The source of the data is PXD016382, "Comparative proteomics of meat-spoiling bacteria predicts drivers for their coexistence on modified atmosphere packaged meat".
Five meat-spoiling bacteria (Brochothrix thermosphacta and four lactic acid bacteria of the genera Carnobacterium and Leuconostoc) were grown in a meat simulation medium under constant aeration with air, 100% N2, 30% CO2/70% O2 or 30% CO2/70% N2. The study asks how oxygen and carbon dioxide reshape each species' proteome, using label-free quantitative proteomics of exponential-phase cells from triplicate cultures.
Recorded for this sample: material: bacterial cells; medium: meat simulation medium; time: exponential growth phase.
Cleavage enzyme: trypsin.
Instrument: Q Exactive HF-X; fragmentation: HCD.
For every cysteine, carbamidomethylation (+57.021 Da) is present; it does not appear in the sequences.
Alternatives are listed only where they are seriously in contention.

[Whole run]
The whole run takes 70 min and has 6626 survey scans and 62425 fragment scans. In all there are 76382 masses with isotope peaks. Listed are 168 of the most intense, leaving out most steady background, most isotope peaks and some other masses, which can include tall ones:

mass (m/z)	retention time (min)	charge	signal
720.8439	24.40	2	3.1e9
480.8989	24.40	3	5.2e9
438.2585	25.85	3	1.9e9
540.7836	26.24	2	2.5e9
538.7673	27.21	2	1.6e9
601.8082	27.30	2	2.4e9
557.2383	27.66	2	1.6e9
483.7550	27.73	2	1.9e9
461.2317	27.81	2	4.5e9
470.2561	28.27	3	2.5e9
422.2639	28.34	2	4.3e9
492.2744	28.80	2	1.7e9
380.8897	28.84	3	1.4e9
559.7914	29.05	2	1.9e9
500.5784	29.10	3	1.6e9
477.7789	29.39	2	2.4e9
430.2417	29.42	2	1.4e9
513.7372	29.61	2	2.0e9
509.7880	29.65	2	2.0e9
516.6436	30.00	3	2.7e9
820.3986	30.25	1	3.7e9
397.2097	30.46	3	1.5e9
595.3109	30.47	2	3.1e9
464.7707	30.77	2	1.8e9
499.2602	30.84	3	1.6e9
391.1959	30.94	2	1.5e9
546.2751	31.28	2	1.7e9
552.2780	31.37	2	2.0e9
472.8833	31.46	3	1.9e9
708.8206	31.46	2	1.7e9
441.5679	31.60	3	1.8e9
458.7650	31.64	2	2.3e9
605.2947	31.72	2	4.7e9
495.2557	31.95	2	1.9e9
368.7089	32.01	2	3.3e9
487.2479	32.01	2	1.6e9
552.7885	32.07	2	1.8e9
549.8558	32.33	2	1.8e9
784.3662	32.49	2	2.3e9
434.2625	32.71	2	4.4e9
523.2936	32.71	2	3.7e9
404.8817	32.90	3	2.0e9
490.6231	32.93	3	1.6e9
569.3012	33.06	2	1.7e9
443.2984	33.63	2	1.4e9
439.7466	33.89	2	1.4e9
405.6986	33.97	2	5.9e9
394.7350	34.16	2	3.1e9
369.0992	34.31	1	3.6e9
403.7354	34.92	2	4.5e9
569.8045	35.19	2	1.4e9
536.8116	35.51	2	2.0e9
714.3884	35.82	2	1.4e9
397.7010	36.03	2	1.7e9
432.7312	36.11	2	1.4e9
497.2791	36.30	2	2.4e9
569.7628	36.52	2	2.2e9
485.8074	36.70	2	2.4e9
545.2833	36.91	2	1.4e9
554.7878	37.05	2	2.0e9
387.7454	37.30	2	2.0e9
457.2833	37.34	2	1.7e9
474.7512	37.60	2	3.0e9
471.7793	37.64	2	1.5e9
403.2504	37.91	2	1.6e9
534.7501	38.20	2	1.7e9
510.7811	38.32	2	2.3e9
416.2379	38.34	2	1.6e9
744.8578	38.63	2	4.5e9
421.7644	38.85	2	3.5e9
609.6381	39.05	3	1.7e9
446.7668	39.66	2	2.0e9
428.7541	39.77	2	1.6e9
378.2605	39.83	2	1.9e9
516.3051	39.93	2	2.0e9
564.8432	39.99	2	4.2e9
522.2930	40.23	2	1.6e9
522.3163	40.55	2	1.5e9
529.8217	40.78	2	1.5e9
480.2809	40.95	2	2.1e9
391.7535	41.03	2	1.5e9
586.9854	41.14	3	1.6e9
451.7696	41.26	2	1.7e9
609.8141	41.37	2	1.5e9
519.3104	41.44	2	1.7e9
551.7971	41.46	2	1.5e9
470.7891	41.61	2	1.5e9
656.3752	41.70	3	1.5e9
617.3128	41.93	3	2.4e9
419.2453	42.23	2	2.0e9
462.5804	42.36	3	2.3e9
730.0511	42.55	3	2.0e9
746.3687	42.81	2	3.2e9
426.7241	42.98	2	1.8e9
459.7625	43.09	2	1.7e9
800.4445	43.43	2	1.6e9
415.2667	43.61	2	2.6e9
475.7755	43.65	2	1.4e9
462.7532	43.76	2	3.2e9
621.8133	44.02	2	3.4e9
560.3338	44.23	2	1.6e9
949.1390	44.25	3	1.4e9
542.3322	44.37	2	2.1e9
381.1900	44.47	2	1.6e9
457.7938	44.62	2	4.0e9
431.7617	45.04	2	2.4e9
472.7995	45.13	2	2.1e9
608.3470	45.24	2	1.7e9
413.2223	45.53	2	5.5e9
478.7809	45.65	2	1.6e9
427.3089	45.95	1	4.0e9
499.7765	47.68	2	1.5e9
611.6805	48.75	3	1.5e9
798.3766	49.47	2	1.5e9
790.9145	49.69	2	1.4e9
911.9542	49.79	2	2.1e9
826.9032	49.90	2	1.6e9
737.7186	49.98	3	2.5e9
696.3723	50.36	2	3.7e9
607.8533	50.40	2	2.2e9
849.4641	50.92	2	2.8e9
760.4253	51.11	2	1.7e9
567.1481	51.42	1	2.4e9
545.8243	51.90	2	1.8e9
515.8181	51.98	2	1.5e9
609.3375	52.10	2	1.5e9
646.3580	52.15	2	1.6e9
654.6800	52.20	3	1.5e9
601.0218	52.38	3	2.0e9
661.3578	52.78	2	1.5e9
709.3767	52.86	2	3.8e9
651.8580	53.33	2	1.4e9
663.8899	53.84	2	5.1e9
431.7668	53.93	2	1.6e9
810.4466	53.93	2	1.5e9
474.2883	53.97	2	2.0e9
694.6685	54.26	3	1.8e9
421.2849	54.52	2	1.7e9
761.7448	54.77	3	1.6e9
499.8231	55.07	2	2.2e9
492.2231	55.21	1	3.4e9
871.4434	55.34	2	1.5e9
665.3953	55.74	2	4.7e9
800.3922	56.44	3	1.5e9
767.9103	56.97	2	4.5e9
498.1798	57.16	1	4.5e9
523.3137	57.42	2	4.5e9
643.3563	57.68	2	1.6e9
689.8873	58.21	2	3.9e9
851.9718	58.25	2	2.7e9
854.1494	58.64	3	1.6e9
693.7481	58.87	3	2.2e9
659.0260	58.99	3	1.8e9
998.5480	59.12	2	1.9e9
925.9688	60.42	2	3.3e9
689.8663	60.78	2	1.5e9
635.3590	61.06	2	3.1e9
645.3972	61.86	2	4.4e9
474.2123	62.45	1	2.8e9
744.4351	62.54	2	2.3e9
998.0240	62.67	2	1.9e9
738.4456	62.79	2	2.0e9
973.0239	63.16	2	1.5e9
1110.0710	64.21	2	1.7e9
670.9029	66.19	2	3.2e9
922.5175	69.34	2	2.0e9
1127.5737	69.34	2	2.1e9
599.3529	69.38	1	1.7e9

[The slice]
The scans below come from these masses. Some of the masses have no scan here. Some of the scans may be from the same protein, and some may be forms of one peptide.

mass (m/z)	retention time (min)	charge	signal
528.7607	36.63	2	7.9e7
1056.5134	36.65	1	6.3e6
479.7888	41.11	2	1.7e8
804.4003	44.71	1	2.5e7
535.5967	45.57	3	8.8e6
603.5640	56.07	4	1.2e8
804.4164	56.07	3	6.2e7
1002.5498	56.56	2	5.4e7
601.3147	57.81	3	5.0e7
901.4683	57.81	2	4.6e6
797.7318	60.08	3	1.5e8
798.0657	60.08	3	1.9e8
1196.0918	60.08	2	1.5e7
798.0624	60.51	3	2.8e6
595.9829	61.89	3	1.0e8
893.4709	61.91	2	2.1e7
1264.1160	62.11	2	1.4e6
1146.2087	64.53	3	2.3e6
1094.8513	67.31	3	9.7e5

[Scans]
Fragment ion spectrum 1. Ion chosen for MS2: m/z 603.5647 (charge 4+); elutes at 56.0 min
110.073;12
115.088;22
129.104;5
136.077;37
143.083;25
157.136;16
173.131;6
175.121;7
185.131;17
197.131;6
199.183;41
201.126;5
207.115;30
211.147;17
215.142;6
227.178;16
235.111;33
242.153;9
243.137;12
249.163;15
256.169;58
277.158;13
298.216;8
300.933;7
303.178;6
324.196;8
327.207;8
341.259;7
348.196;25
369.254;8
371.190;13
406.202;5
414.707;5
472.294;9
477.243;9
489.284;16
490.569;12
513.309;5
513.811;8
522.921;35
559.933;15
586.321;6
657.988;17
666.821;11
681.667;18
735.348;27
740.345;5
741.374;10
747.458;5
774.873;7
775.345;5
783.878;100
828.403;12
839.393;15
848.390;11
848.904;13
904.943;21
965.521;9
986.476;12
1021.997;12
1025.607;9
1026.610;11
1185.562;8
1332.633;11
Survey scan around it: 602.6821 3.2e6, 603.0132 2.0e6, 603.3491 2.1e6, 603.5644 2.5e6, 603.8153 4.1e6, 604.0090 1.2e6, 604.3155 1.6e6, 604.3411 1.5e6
Peptide candidates:
1. AALIAYLEPHFDELSHDSQVR, probability 99%
Peak labels:
110.073;12 "immonium H"
115.088;22 "a2"
129.104;5 "?"
136.077;37 "immonium Y"
143.083;25 "b2"
157.136;16 "AL-CO internal"
173.131;6 "LS-CO internal"
175.121;7 "y1"
185.131;17 "AL internal"
197.131;6 "?"
199.183;41 "LI-CO internal"
201.126;5 "LS internal"
207.115;30 "AY-CO internal"
211.147;17 "?"
215.142;6 "LE-CO internal"
227.178;16 "LI internal"
235.111;33 "AY internal"
242.153;9 "?"
243.137;12 "LE internal"
249.163;15 "YL-CO internal"
256.169;58 "b3"
277.158;13 "YL internal"
298.216;8 "ALI internal"
300.933;7 "?"
303.178;6 "?"
324.196;8 "?"
327.207;8 "?"
341.259;7 "a4"
348.196;25 "IAY internal"
369.254;8 "b4"
371.190;13 "y6++"
406.202;5 "YLE internal"
414.707;5 "y7++"
472.294;9 "?"
477.243;9 "AYLE internal"
489.284;16 "y4"
490.569;12 "y12+++"
513.309;5 "?"
513.811;8 "?"
522.921;35 "y13+++"
559.933;15 "?"
586.321;6 "?"
657.988;17 "y16+++"
666.821;11 "y11++"
681.667;18 "y17+++"
735.348;27 "y12++"
740.345;5 "?"
741.374;10 "y6"
747.458;5 "?"
774.873;7 "y13-H2O++"
775.345;5 "?"
783.878;100 "y13++"
828.403;12 "y7"
839.393;15 "y14-H2O++"
848.390;11 "?"
848.904;13 "?"
904.943;21 "y15++"
965.521;9 "?"
986.476;12 "y16++"
1021.997;12 "y17++"
1025.607;9 "?"
1026.610;11 "?"
1185.562;8 "y10"
1332.633;11 "y11"

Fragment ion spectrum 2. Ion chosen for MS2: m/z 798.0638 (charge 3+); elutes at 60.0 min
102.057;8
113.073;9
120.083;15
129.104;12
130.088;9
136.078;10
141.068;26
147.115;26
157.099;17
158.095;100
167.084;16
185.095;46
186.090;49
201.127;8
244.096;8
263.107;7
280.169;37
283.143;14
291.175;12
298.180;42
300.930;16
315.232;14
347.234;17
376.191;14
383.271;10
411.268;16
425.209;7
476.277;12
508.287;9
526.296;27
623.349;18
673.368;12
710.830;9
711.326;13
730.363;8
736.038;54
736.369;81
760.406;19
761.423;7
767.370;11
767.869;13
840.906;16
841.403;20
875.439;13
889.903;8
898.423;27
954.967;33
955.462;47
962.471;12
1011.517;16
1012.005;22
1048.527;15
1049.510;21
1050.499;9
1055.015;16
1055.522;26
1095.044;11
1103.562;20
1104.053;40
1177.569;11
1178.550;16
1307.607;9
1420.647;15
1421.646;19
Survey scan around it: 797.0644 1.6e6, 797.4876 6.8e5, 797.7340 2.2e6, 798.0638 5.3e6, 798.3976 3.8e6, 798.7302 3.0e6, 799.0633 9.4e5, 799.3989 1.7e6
Peptide candidates:
1. NAPSILDFLNEESSN[Deamidated]HFETVK, probability 75%
2. NAPSILDFLNEESSNHFETVK via the M+1 peak, probability 10%
Peak labels (best match):
102.057;8 "immonium E"
113.073;9 "?"
120.083;15 "immonium F"
129.104;12 "y1-H2O"
130.088;9 "y1-NH3"
136.078;10 "?"
141.068;26 "?"
147.115;26 "y1"
157.099;17 "?"
158.095;100 "a2"
167.084;16 "?"
185.095;46 "?"
186.090;49 "b2"
201.127;8 "?"
244.096;8 "?"
263.107;7 "?"
280.169;37 "PSI-H2O internal"
283.143;14 "b3"
291.175;12 "?"
298.180;42 "PSI internal"
300.930;16 "?"
315.232;14 "?"
347.234;17 "y3"
376.191;14 "LDF internal"
383.271;10 "?"
411.268;16 "PSIL internal"
425.209;7 "?"
476.277;12 "y4"
508.287;9 "?"
526.296;27 "PSILD internal"
623.349;18 "y5"
673.368;12 "PSILDF internal"
710.830;9 "?"
711.326;13 "y12++"
730.363;8 "?"
736.038;54 "?"
736.369;81 "y19+++"
760.406;19 "y6"
761.423;7 "?"
767.370;11 "?"
767.869;13 "y13++"
840.906;16 "?"
841.403;20 "y14++"
875.439;13 "y7"
889.903;8 "y15-H2O++"
898.423;27 "?"
954.967;33 "?"
955.462;47 "y16++"
962.471;12 "y8"
1011.517;16 "?"
1012.005;22 "y17++"
1048.527;15 "?"
1049.510;21 "y9"
1050.499;9 "?"
1055.015;16 "?"
1055.522;26 "y18++"
1095.044;11 "y19-H2O++"
1103.562;20 "?"
1104.053;40 "y19++"
1177.569;11 "?"
1178.550;16 "y10"
1307.607;9 "y11"
1420.647;15 "?"
1421.646;19 "y12"

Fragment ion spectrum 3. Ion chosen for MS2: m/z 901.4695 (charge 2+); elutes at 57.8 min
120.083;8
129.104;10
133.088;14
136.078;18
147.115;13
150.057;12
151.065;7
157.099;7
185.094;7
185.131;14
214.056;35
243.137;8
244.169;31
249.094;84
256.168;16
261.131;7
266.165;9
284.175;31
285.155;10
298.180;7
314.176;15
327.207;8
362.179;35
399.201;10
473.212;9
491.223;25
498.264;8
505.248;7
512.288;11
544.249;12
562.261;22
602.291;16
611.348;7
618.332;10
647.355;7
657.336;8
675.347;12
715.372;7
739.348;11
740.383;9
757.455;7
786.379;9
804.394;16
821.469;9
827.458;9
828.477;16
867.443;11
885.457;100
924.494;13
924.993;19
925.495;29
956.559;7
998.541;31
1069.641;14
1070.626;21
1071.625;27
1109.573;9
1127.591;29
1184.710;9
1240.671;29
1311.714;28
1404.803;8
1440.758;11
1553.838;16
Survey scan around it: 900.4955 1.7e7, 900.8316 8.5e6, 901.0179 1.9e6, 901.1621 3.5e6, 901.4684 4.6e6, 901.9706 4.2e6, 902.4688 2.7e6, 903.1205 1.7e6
Peptide candidates:
1. TM[Oxidation]LEALEIPFEIDHK, probability 99%
Peak labels:
120.083;8 "immonium F"
129.104;10 "y1-H2O"
133.088;14 "?"
136.078;18 "?"
147.115;13 "y1"
150.057;12 "?"
151.065;7 "?"
157.099;7 "?"
185.094;7 "b2-CH4SO"
185.131;14 "AL internal"
214.056;35 "?"
243.137;8 "LE internal"
244.169;31 "?"
249.094;84 "b2"
256.168;16 "?"
261.131;7 "M[Oxidation]L internal"
266.165;9 "y2-H2O"
284.175;31 "y2"
285.155;10 "?"
298.180;7 "b3-CH4SO"
314.176;15 "LEA internal"
327.207;8 "?"
362.179;35 "b3"
399.201;10 "y3"
473.212;9 "b4-H2O"
491.223;25 "b4"
498.264;8 "b5-CH4SO"
505.248;7 "?"
512.288;11 "y4"
544.249;12 "b5-H2O"
562.261;22 "b5"
602.291;16 "PFEID internal"
611.348;7 "b6-CH4SO"
618.332;10 "?"
647.355;7 "y11-H2O++"
657.336;8 "b6-H2O"
675.347;12 "b6"
715.372;7 "?"
739.348;11 "PFEIDH internal"
740.383;9 "?"
757.455;7 "?"
786.379;9 "b7-H2O"
804.394;16 "b7"
821.469;9 "?"
827.458;9 "?"
828.477;16 "?"
867.443;11 "y7-H2O"
885.457;100 "y7"
924.494;13 "?"
924.993;19 "?"
925.495;29 "?"
956.559;7 "?"
998.541;31 "y8"
1069.641;14 "?"
1070.626;21 "?"
1071.625;27 "?"
1109.573;9 "y9-H2O"
1127.591;29 "y9"
1184.710;9 "?"
1240.671;29 "y10"
1311.714;28 "y11"
1404.803;8 "?"
1440.758;11 "y12"
1553.838;16 "y13"

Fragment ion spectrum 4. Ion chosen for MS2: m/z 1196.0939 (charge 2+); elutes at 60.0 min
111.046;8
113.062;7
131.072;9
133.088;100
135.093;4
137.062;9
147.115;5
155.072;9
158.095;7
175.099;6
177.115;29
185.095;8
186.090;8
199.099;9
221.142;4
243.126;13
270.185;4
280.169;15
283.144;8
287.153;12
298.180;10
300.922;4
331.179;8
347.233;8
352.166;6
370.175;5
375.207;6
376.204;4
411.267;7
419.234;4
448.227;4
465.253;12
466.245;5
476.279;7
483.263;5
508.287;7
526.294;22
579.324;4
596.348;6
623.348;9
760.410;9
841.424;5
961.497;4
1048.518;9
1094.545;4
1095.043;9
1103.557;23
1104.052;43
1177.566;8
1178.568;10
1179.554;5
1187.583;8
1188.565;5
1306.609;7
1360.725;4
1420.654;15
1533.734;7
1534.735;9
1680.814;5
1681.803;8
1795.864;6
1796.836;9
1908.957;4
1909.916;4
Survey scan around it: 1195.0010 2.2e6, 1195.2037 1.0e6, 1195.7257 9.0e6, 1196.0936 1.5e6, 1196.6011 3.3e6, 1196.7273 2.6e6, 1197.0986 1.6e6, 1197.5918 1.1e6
Peptide candidates:
1. NAPSILDFLNEESSNHFETVK, probability 99%
Peak labels:
111.046;8 "?"
113.062;7 "?"
131.072;9 "?"
133.088;100 "?"
135.093;4 "?"
137.062;9 "?"
147.115;5 "y1"
155.072;9 "?"
158.095;7 "a2"
175.099;6 "?"
177.115;29 "?"
185.095;8 "?"
186.090;8 "b2"
199.099;9 "?"
221.142;4 "?"
243.126;13 "?"
270.185;4 "?"
280.169;15 "PSI-H2O internal"
283.144;8 "b3"
287.153;12 "?"
298.180;10 "PSI internal"
300.922;4 "?"
331.179;8 "?"
347.233;8 "y3"
352.166;6 "b4-H2O"
370.175;5 "b4"
375.207;6 "FLN internal"
376.204;4 "?"
411.267;7 "PSIL internal"
419.234;4 "?"
448.227;4 "?"
465.253;12 "b5-H2O"
466.245;5 "?"
476.279;7 "y4"
483.263;5 "b5"
508.287;7 "?"
526.294;22 "PSILD internal"
579.324;4 "b6-NH3"
596.348;6 "b6"
623.348;9 "y5"
760.410;9 "y6"
841.424;5 "b8-NH3"
961.497;4 "y8"
1048.518;9 "y9"
1094.545;4 "y19-H2O++"
1095.043;9 "y19-NH3++"
1103.557;23 "y19++"
1104.052;43 "y19++ isotope"
1177.566;8 "y10"
1178.568;10 "y10 isotope"
1179.554;5 "?"
1187.583;8 "parent-NH3++"
1188.565;5 "?"
1306.609;7 "y11"
1360.725;4 "?"
1420.654;15 "y12"
1533.734;7 "y13"
1534.735;9 "y13 isotope"
1680.814;5 "y14"
1681.803;8 "y14 isotope"
1795.864;6 "?"
1796.836;9 "?"
1908.957;4 "?"
1909.916;4 "?"

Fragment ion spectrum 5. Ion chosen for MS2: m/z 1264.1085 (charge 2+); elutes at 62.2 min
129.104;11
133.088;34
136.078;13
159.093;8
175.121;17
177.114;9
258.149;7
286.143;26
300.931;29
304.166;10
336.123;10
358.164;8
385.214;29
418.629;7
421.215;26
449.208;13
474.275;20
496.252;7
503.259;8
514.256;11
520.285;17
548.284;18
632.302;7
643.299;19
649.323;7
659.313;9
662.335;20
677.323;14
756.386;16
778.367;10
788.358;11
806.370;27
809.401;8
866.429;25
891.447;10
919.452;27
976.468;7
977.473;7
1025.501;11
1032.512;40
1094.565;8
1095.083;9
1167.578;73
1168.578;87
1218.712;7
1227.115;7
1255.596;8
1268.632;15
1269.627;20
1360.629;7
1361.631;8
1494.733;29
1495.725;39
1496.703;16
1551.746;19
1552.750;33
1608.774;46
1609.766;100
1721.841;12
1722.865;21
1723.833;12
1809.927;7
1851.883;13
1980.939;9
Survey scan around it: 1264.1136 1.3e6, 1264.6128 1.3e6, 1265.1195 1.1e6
Peptide candidates:
1. YN[Deamidated]GLVEEIGGPETPGFGFGMGLER, probability 95%
Peak labels:
129.104;11 "?"
133.088;34 "?"
136.078;13 "immonium Y"
159.093;8 "?"
175.121;17 "y1"
177.114;9 "?"
258.149;7 "?"
286.143;26 "N[Deamidated]GL internal"
300.931;29 "?"
304.166;10 "y2"
336.123;10 "b3"
358.164;8 "VEE internal"
385.214;29 "N[Deamidated]GLV internal"
418.629;7 "?"
421.215;26 "a4"
449.208;13 "b4"
474.275;20 "y4"
496.252;7 "?"
503.259;8 "?"
514.256;11 "?"
520.285;17 "a5"
548.284;18 "b5"
632.302;7 "?"
643.299;19 "?"
649.323;7 "a6"
659.313;9 "b6-H2O"
662.335;20 "y6"
677.323;14 "b6"
756.386;16 "?"
778.367;10 "a7"
788.358;11 "b7-H2O"
806.370;27 "b7"
809.401;8 "y7"
866.429;25 "y8"
891.447;10 "?"
919.452;27 "b8"
976.468;7 "b9"
977.473;7 "b9 isotope"
1025.501;11 "?"
1032.512;40 "?"
1094.565;8 "?"
1095.083;9 "?"
1167.578;73 "y11"
1168.578;87 "y11 isotope"
1218.712;7 "?"
1227.115;7 "?"
1255.596;8 "parent-NH3++"
1268.632;15 "y12"
1269.627;20 "y12 isotope"
1360.629;7 "b13"
1361.631;8 "b13 isotope"
1494.733;29 "y14"
1495.725;39 "y14 isotope"
1496.703;16 "b15-H2O"
1551.746;19 "y15"
1552.750;33 "y15 isotope"
1608.774;46 "y16"
1609.766;100 "?"
1721.841;12 "y17"
1722.865;21 "?"
1723.833;12 "?"
1809.927;7 "?"
1851.883;13 "?"
1980.939;9 "?"

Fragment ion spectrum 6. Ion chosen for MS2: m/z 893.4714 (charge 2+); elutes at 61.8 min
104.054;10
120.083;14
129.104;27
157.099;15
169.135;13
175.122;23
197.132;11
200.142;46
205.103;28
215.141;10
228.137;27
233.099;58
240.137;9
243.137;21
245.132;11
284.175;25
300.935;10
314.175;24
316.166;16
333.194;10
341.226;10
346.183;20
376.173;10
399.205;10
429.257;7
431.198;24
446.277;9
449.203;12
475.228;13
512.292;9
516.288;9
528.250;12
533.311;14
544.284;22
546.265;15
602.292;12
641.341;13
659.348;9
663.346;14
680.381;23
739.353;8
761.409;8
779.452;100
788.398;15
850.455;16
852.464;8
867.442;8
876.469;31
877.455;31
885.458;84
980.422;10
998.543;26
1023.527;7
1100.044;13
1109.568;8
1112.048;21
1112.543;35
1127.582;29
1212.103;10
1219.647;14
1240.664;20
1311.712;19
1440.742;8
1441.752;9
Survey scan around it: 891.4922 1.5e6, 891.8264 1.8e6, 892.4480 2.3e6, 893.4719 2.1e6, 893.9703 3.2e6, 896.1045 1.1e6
Against scan 3, the neutral mass is about 16.00 Da lighter. Recurring here: scan 3's y3, y4, y7, y8, y9, y10, y11 and y12. Shifted by that mass: that scan's b2 to 233.099, b3 to 346.183, b4 to 475.228, b5 to 546.265, b6 to 659.348.
Peptide candidates:
1. TMLEALEIPFEIDHK, probability 99%
Peak labels:
104.054;10 "immonium M"
120.083;14 "immonium F"
129.104;27 "y1-H2O"
157.099;15 "?"
169.135;13 "?"
175.122;23 "?"
197.132;11 "?"
200.142;46 "?"
205.103;28 "a2"
215.141;10 "?"
228.137;27 "?"
233.099;58 "b2"
240.137;9 "?"
243.137;21 "?"
245.132;11 "?"
284.175;25 "y2"
300.935;10 "?"
314.175;24 "LEA internal"
316.166;16 "?"
333.194;10 "?"
341.226;10 "?"
346.183;20 "b3"
376.173;10 "?"
399.205;10 "y3"
429.257;7 "?"
431.198;24 "?"
446.277;9 "?"
449.203;12 "?"
475.228;13 "b4"
512.292;9 "y4"
516.288;9 "?"
528.250;12 "b5-H2O"
533.311;14 "?"
544.284;22 "?"
546.265;15 "b5"
602.292;12 "PFEID internal"
641.341;13 "b6-H2O"
659.348;9 "b6"
663.346;14 "?"
680.381;23 "?"
739.353;8 "PFEIDH internal"
761.409;8 "?"
779.452;100 "?"
788.398;15 "b7"
850.455;16 "?"
852.464;8 "?"
867.442;8 "y7-H2O"
876.469;31 "?"
877.455;31 "?"
885.458;84 "y7"
980.422;10 "?"
998.543;26 "y8"
1023.527;7 "?"
1100.044;13 "?"
1109.568;8 "y9-H2O"
1112.048;21 "?"
1112.543;35 "?"
1127.582;29 "y9"
1212.103;10 "?"
1219.647;14 "?"
1240.664;20 "y10"
1311.712;19 "y11"
1440.742;8 "y12"
1441.752;9 "y12 isotope"

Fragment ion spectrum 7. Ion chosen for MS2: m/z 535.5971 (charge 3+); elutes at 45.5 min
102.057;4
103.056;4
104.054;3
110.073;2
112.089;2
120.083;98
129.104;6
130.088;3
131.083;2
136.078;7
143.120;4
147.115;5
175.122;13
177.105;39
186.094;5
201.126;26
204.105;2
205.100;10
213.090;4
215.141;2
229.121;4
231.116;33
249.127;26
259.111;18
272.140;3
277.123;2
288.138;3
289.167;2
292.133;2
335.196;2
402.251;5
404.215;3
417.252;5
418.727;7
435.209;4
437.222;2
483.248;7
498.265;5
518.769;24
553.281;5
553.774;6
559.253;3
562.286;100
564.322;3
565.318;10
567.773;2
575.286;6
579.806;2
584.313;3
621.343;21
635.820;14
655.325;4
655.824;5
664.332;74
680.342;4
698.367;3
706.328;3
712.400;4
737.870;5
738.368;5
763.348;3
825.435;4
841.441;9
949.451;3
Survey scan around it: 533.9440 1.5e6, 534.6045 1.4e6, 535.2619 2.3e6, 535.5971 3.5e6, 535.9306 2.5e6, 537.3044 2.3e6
Peptide candidates:
1. EFGFSAERDYLNR via the M+1 peak, probability 99%
Peak labels:
102.057;4 "a1"
103.056;4 "?"
104.054;3 "?"
110.073;2 "?"
112.089;2 "immonium R-NH3"
120.083;98 "immonium F"
129.104;6 "?"
130.088;3 "?"
131.083;2 "?"
136.078;7 "immonium Y"
143.120;4 "?"
147.115;5 "?"
175.122;13 "y1"
177.105;39 "FG-CO internal"
186.094;5 "?"
201.126;26 "?"
204.105;2 "?"
205.100;10 "FG internal"
213.090;4 "?"
215.141;2 "?"
229.121;4 "?"
231.116;33 "?"
249.127;26 "a2"
259.111;18 "b2-H2O"
272.140;3 "y2-NH3"
277.123;2 "b2"
288.138;3 "?"
289.167;2 "y2"
292.133;2 "GFS internal"
335.196;2 "?"
402.251;5 "y3"
404.215;3 "?"
417.252;5 "?"
418.727;7 "y6++"
435.209;4 "?"
437.222;2 "?"
483.248;7 "y7++"
498.265;5 "?"
518.769;24 "y8++"
553.281;5 "y9-H2O++"
553.774;6 "y9-NH3++"
559.253;3 "?"
562.286;100 "y9++"
564.322;3 "?"
565.318;10 "y4"
567.773;2 "?"
575.286;6 "?"
579.806;2 "?"
584.313;3 "?"
621.343;21 "?"
635.820;14 "y10++"
655.325;4 "y11-H2O++"
655.824;5 "y11-NH3++"
664.332;74 "y11++"
680.342;4 "y5"
698.367;3 "?"
706.328;3 "b12-H2O++"
712.400;4 "?"
737.870;5 "y12++"
738.368;5 "y12++ isotope"
763.348;3 "?"
825.435;4 "?"
841.441;9 "?"
949.451;3 "?"

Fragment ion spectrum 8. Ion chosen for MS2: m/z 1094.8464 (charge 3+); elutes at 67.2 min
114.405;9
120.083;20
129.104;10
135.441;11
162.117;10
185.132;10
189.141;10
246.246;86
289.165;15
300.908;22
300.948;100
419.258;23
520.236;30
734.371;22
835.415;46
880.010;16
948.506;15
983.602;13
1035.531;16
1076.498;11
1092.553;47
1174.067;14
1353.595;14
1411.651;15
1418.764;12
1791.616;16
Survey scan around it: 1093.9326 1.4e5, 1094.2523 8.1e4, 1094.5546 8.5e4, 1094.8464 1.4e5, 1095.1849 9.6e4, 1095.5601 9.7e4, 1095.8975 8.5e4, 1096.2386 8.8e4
Peptide candidates:
1. GLDYYNHTIFEIMSDADGFGSLTTLCAGGR via the M+1 peak, probability 50%
2. GLDYYN[Deamidated]HTIFEIMSDADGFGSLTTLCAGGR, probability 40%
Peak labels (best match):
114.405;9 "?"
120.083;20 "immonium F"
129.104;10 "?"
135.441;11 "?"
162.117;10 "?"
185.132;10 "?"
189.141;10 "?"
246.246;86 "?"
289.165;15 "y3"
300.908;22 "?"
300.948;100 "?"
419.258;23 "?"
520.236;30 "y5"
734.371;22 "y7"
835.415;46 "y8"
880.010;16 "?"
948.506;15 "y9"
983.602;13 "?"
1035.531;16 "y10"
1076.498;11 "?"
1092.553;47 "y11"
1174.067;14 "?"
1353.595;14 "b11"
1411.651;15 "y14"
1418.764;12 "?"
1791.616;16 "?"

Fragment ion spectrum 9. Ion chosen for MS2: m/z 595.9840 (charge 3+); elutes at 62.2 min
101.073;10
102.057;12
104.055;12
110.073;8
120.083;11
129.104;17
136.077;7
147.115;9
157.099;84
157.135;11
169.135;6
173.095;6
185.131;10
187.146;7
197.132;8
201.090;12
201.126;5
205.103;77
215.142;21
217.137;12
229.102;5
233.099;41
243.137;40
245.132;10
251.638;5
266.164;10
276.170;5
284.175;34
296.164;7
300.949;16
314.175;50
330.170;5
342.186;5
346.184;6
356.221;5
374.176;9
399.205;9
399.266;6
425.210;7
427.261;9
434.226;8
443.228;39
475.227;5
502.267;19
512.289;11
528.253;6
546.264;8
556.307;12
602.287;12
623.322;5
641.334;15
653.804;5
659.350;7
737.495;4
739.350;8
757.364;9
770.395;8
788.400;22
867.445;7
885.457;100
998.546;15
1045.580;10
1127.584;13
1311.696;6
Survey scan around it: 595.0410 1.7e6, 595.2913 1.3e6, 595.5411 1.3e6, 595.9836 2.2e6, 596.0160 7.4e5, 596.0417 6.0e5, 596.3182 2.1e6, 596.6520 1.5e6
Same neutral mass as scan 6, at another charge and at about the same time. The peaks in common include that scan's b7, y2, y3, y4, y7, y8, y9 and y11.
Peptide candidates:
1. TMLEALEIPFEIDHK, probability 99%
Peak labels:
101.073;10 "?"
102.057;12 "immonium E"
104.055;12 "immonium M"
110.073;8 "immonium H"
120.083;11 "immonium F"
129.104;17 "y1-H2O"
136.077;7 "?"
147.115;9 "y1"
157.099;84 "?"
157.135;11 "AL-CO internal"
169.135;6 "?"
173.095;6 "EA-CO internal"
185.131;10 "AL internal"
187.146;7 "?"
197.132;8 "?"
201.090;12 "EA internal"
201.126;5 "?"
205.103;77 "a2"
215.142;21 "LE-CO internal"
217.137;12 "PF-CO internal"
229.102;5 "?"
233.099;41 "b2"
243.137;40 "LE internal"
245.132;10 "PF internal"
251.638;5 "?"
266.164;10 "y2-H2O"
276.170;5 "?"
284.175;34 "y2"
296.164;7 "LEA-H2O internal"
300.949;16 "?"
314.175;50 "LEA internal"
330.170;5 "?"
342.186;5 "?"
346.184;6 "b3"
356.221;5 "LEI internal"
374.176;9 "PFE internal"
399.205;9 "y3"
399.266;6 "?"
425.210;7 "?"
427.261;9 "LEAL internal"
434.226;8 "y7-H2O++"
443.228;39 "y7++"
475.227;5 "b4"
502.267;19 "?"
512.289;11 "y4"
528.253;6 "b5-H2O"
546.264;8 "b5"
556.307;12 "?"
602.287;12 "PFEID internal"
623.322;5 "y5-H2O"
641.334;15 "y5"
653.804;5 "?"
659.350;7 "b6"
737.495;4 "?"
739.350;8 "PFEIDH internal"
757.364;9 "?"
770.395;8 "y6-H2O"
788.400;22 "b7"
867.445;7 "y7-H2O"
885.457;100 "y7"
998.546;15 "y8"
1045.580;10 "?"
1127.584;13 "y9"
1311.696;6 "y11"

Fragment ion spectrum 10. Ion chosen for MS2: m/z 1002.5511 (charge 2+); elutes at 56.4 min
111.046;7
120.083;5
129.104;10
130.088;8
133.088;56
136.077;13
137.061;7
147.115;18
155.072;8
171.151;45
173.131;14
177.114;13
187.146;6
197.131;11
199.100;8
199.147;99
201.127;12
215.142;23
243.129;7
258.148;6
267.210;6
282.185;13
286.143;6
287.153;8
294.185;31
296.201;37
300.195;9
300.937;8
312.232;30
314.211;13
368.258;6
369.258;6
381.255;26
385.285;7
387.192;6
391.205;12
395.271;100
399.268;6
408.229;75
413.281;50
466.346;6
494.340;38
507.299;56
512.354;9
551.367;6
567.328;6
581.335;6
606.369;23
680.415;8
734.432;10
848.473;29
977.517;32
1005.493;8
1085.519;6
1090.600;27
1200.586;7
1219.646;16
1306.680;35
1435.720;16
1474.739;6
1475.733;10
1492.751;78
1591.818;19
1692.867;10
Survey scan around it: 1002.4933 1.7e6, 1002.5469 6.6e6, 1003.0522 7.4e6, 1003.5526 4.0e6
Peptide candidates:
1. VVLTVGESELENQVVNFK, probability 99%
Peak labels:
111.046;7 "?"
120.083;5 "immonium F"
129.104;10 "y1-H2O"
130.088;8 "y1-NH3"
133.088;56 "?"
136.077;13 "?"
137.061;7 "?"
147.115;18 "y1"
155.072;8 "?"
171.151;45 "a2"
173.131;14 "TV-CO internal"
177.114;13 "?"
187.146;6 "LT-CO internal"
197.131;11 "LT-H2O internal"
199.100;8 "?"
199.147;99 "b2"
201.127;12 "TV internal"
215.142;23 "LT internal"
243.129;7 "?"
258.148;6 "TVG internal"
267.210;6 "?"
282.185;13 "?"
286.143;6 "VGE internal"
287.153;8 "?"
294.185;31 "y2"
296.201;37 "VLT-H2O internal"
300.195;9 "?"
300.937;8 "?"
312.232;30 "b3"
314.211;13 "VLT internal"
368.258;6 "?"
369.258;6 "?"
381.255;26 "?"
385.285;7 "a4"
387.192;6 "TVGE internal"
391.205;12 "y3-NH3"
395.271;100 "b4-H2O"
399.268;6 "?"
408.229;75 "y3"
413.281;50 "b4"
466.346;6 "?"
494.340;38 "b5-H2O"
507.299;56 "y4"
512.354;9 "b5"
551.367;6 "b6-H2O"
567.328;6 "?"
581.335;6 "?"
606.369;23 "y5"
680.415;8 "?"
734.432;10 "y6"
848.473;29 "y7"
977.517;32 "y8"
1005.493;8 "?"
1085.519;6 "?"
1090.600;27 "y9"
1200.586;7 "?"
1219.646;16 "y10"
1306.680;35 "y11"
1435.720;16 "y12"
1474.739;6 "y13-H2O"
1475.733;10 "y13-NH3"
1492.751;78 "y13"
1591.818;19 "y14"
1692.867;10 "y15"

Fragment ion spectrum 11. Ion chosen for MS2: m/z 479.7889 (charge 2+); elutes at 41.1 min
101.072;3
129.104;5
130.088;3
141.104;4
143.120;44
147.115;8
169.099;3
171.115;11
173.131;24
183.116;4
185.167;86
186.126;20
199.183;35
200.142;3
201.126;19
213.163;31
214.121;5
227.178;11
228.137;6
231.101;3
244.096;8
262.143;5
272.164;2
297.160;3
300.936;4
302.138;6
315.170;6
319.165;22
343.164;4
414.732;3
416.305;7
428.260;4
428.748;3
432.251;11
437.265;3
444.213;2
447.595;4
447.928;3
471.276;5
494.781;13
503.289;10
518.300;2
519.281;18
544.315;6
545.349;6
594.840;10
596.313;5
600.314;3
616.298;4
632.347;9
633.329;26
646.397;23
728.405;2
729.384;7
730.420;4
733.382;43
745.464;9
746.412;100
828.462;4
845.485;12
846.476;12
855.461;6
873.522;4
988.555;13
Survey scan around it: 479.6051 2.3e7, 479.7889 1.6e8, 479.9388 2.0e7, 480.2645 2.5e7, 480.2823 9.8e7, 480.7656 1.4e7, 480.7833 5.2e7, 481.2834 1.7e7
Peptide candidates:
1. LVINSLGDK, probability 99%
Peak labels:
101.072;3 "?"
129.104;5 "y1-H2O"
130.088;3 "y1-NH3"
141.104;4 "?"
143.120;44 "LG-CO internal"
147.115;8 "y1"
169.099;3 "?"
171.115;11 "LG internal"
173.131;24 "SL-CO internal"
183.116;4 "SL-H2O internal"
185.167;86 "a2"
186.126;20 "?"
199.183;35 "?"
200.142;3 "IN-CO internal"
201.126;19 "SL internal"
213.163;31 "b2"
214.121;5 "?"
227.178;11 "?"
228.137;6 "IN internal"
231.101;3 "?"
244.096;8 "?"
262.143;5 "y2"
272.164;2 "?"
297.160;3 "INS-H2O internal"
300.936;4 "?"
302.138;6 "y3-NH3"
315.170;6 "INS internal"
319.165;22 "y3"
343.164;4 "?"
414.732;3 "y8-NH3++"
416.305;7 "?"
428.260;4 "?"
428.748;3 "?"
432.251;11 "y4"
437.265;3 "?"
444.213;2 "?"
447.595;4 "?"
447.928;3 "?"
471.276;5 "parent-NH3++"
494.781;13 "?"
503.289;10 "?"
518.300;2 "?"
519.281;18 "y5"
544.315;6 "?"
545.349;6 "?"
594.840;10 "?"
596.313;5 "?"
600.314;3 "?"
616.298;4 "y6-NH3"
632.347;9 "?"
633.329;26 "y6"
646.397;23 "?"
728.405;2 "y7-H2O"
729.384;7 "y7-NH3"
730.420;4 "?"
733.382;43 "?"
745.464;9 "?"
746.412;100 "y7"
828.462;4 "y8-NH3"
845.485;12 "y8"
846.476;12 "?"
855.461;6 "?"
873.522;4 "?"
988.555;13 "?"

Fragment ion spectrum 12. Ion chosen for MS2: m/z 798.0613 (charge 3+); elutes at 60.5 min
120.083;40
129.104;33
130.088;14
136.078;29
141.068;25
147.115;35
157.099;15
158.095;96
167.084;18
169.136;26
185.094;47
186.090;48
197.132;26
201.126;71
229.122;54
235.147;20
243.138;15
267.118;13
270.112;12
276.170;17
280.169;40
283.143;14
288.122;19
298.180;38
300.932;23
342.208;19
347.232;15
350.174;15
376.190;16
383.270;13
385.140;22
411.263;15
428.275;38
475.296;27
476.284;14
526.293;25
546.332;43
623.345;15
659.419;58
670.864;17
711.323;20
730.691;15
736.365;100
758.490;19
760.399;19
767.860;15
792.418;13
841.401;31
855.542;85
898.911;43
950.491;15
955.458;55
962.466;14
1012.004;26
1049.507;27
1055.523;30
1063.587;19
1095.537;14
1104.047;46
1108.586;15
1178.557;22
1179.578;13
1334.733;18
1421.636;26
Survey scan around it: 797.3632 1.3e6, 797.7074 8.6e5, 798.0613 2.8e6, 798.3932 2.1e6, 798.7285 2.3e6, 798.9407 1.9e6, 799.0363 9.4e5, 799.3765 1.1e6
Relative to scan 4, the neutral mass is about 0.99 Da heavier. The peaks in common include that scan's b2, b3, y1, y3, y4, y5 and y6. Shifted by that mass, divided by the ion's charge: that scan's y8 to 962.466, y9 to 1049.507, y10 to 1178.557, y12 to 1421.636, y19++ to 1104.047.
Peptide candidates:
1. NAPSILDFLNEESSN[Deamidated]HFETVK, probability 95%
Peak labels:
120.083;40 "immonium F"
129.104;33 "y1-H2O"
130.088;14 "y1-NH3"
136.078;29 "?"
141.068;25 "?"
147.115;35 "y1"
157.099;15 "?"
158.095;96 "a2"
167.084;18 "?"
169.136;26 "?"
185.094;47 "?"
186.090;48 "b2"
197.132;26 "?"
201.126;71 "?"
229.122;54 "?"
235.147;20 "?"
243.138;15 "?"
267.118;13 "?"
270.112;12 "?"
276.170;17 "?"
280.169;40 "PSI-H2O internal"
283.143;14 "b3"
288.122;19 "?"
298.180;38 "PSI internal"
300.932;23 "?"
342.208;19 "ILD internal"
347.232;15 "y3"
350.174;15 "?"
376.190;16 "LDF internal"
383.270;13 "?"
385.140;22 "?"
411.263;15 "PSIL internal"
428.275;38 "?"
475.296;27 "?"
476.284;14 "y4"
526.293;25 "PSILD internal"
546.332;43 "?"
623.345;15 "y5"
659.419;58 "?"
670.864;17 "?"
711.323;20 "y12++"
730.691;15 "?"
736.365;100 "y19+++"
758.490;19 "?"
760.399;19 "y6"
767.860;15 "y13++"
792.418;13 "?"
841.401;31 "y14++"
855.542;85 "?"
898.911;43 "y15++"
950.491;15 "?"
955.458;55 "y16++"
962.466;14 "y8"
1012.004;26 "y17++"
1049.507;27 "y9"
1055.523;30 "y18++"
1063.587;19 "?"
1095.537;14 "y19-NH3++"
1104.047;46 "y19++"
1108.586;15 "?"
1178.557;22 "y10"
1179.578;13 "?"
1334.733;18 "?"
1421.636;26 "y12"

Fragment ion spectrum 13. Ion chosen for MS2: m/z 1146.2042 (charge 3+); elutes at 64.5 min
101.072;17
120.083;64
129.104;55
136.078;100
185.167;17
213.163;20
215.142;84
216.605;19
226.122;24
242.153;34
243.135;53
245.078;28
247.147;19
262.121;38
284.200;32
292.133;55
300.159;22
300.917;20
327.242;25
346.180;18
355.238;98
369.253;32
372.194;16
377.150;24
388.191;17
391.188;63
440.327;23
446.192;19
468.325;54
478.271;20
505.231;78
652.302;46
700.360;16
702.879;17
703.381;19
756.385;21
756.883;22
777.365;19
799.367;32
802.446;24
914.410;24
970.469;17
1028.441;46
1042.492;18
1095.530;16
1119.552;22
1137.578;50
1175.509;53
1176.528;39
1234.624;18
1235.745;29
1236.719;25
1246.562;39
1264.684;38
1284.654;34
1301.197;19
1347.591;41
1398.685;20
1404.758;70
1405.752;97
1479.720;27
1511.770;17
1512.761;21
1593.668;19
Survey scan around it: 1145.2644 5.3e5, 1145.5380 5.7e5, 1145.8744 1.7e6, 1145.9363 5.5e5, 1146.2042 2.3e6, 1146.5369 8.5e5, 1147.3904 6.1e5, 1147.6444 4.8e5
Peptide candidates:
1. EIYQNFDKVFNLQTTDMTAFNDFFNKED via the M+2 peak, probability 80%
2. EIYQNFDKVFNLQ[Deamidated]TTDMTAFNDFFNKED via the M+1 peak, probability 5%
Peak labels (best match):
101.072;17 "immonium Q"
120.083;64 "immonium F"
129.104;55 "?"
136.078;100 "immonium Y"
185.167;17 "?"
213.163;20 "?"
215.142;84 "a2"
216.605;19 "?"
226.122;24 "?"
242.153;34 "LQ internal"
243.135;53 "b2"
245.078;28 "y2-H2O"
247.147;19 "VF internal"
262.121;38 "NF internal"
284.200;32 "?"
292.133;55 "YQ internal"
300.159;22 "?"
300.917;20 "?"
327.242;25 "?"
346.180;18 "?"
355.238;98 "?"
369.253;32 "?"
372.194;16 "NKE internal"
377.150;24 "NFD internal"
388.191;17 "b3-H2O"
391.188;63 "y3"
440.327;23 "?"
446.192;19 "QTTD internal"
468.325;54 "?"
478.271;20 "?"
505.231;78 "y4"
652.302;46 "y5"
700.360;16 "?"
702.879;17 "?"
703.381;19 "?"
756.385;21 "b12++"
756.883;22 "b12++ isotope"
777.365;19 "b6-H2O"
799.367;32 "y6"
802.446;24 "?"
914.410;24 "y7"
970.469;17 "b16-NH3++"
1028.441;46 "y8"
1042.492;18 "?"
1095.530;16 "?"
1119.552;22 "b9-H2O"
1137.578;50 "b9"
1175.509;53 "y9"
1176.528;39 "?"
1234.624;18 "?"
1235.745;29 "?"
1236.719;25 "?"
1246.562;39 "y10"
1264.684;38 "?"
1284.654;34 "b10"
1301.197;19 "?"
1347.591;41 "y11"
1398.685;20 "b11"
1404.758;70 "?"
1405.752;97 "?"
1479.720;27 "?"
1511.770;17 "b12"
1512.761;21 "b12 isotope"
1593.668;19 "y13"

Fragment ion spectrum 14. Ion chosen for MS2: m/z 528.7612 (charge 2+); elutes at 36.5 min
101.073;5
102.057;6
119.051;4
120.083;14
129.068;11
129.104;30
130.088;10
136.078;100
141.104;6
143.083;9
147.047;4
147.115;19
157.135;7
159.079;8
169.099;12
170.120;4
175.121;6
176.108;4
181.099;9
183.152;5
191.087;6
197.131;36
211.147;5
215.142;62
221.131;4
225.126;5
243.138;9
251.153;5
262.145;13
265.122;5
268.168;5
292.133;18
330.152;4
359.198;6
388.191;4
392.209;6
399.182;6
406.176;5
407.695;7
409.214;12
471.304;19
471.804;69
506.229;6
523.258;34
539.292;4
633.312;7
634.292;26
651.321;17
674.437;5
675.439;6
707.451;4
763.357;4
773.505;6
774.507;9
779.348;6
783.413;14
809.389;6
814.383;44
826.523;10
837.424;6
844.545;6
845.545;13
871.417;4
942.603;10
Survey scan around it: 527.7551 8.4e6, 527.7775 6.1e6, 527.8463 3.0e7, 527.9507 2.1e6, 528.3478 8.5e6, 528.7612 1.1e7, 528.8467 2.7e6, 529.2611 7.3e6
Peptide candidates:
1. EIYQNFDK, probability 98%
Peak labels:
101.073;5 "immonium Q"
102.057;6 "a1"
119.051;4 "?"
120.083;14 "immonium F"
129.068;11 "?"
129.104;30 "y1-H2O"
130.088;10 "y1-NH3"
136.078;100 "immonium Y"
141.104;6 "?"
143.083;9 "?"
147.047;4 "?"
147.115;19 "y1"
157.135;7 "?"
159.079;8 "?"
169.099;12 "?"
170.120;4 "?"
175.121;6 "?"
176.108;4 "?"
181.099;9 "?"
183.152;5 "?"
191.087;6 "?"
197.131;36 "?"
211.147;5 "?"
215.142;62 "a2"
221.131;4 "?"
225.126;5 "b2-H2O"
243.138;9 "b2"
251.153;5 "?"
262.145;13 "y2"
265.122;5 "?"
268.168;5 "?"
292.133;18 "YQ internal"
330.152;4 "?"
359.198;6 "?"
388.191;4 "b3-H2O"
392.209;6 "?"
399.182;6 "y6-NH3++"
406.176;5 "YQN internal"
407.695;7 "y6++"
409.214;12 "y3"
471.304;19 "?"
471.804;69 "?"
506.229;6 "y4-NH3"
523.258;34 "y4"
539.292;4 "?"
633.312;7 "y5-H2O"
634.292;26 "y5-NH3"
651.321;17 "y5"
674.437;5 "?"
675.439;6 "?"
707.451;4 "?"
763.357;4 "?"
773.505;6 "?"
774.507;9 "?"
779.348;6 "?"
783.413;14 "?"
809.389;6 "?"
814.383;44 "y6"
826.523;10 "?"
837.424;6 "?"
844.545;6 "?"
845.545;13 "?"
871.417;4 "?"
942.603;10 "?"

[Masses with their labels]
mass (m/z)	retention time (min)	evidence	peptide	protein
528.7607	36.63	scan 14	EIYQNFDK	hisS
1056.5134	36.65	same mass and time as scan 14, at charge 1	EIYQNFDK	hisS
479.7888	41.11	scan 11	LVINSLGDK	hisS
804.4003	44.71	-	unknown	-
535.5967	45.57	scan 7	EFGFSAERDYLNR via the M+1 peak	hisS
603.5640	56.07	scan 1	AALIAYLEPHFDELSHDSQVR	hisS
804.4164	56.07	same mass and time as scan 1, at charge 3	AALIAYLEPHFDELSHDSQVR	hisS
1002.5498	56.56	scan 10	VVLTVGESELENQVVNFK	hisS
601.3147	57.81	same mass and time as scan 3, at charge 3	TM[Oxidation]LEALEIPFEIDHK	hisS
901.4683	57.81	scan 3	TM[Oxidation]LEALEIPFEIDHK	hisS
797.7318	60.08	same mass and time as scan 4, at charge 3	NAPSILDFLNEESSNHFETVK	hisS
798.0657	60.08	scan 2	NAPSILDFLNEESSN[Deamidated]HFETVK (uncertain)	hisS
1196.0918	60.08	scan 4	NAPSILDFLNEESSNHFETVK	hisS
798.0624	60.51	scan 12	NAPSILDFLNEESSN[Deamidated]HFETVK	hisS
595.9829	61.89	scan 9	TMLEALEIPFEIDHK	hisS
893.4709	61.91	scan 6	TMLEALEIPFEIDHK	hisS
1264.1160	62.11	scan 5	YN[Deamidated]GLVEEIGGPETPGFGFGMGLER	hisS
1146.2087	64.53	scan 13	EIYQNFDKVFNLQTTDMTAFNDFFNKED via the M+2 peak (uncertain)	hisS
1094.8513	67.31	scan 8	GLDYYNHTIFEIMSDADGFGSLTTLCAGGR via the M+1 peak (uncertain)	hisS

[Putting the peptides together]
- Scans 1, 2, 3, 4, 5, 6, 7, 8, 9, 10, 11, 12, 13 and 14: 10 peptides of Histidine--tRNA ligase (hisS, A0AAW9JWI3). These scans cover residues 163-171, 179-199, 221-256, 260-313, 355-367, 383-400 and 414-441 of its 441 residues.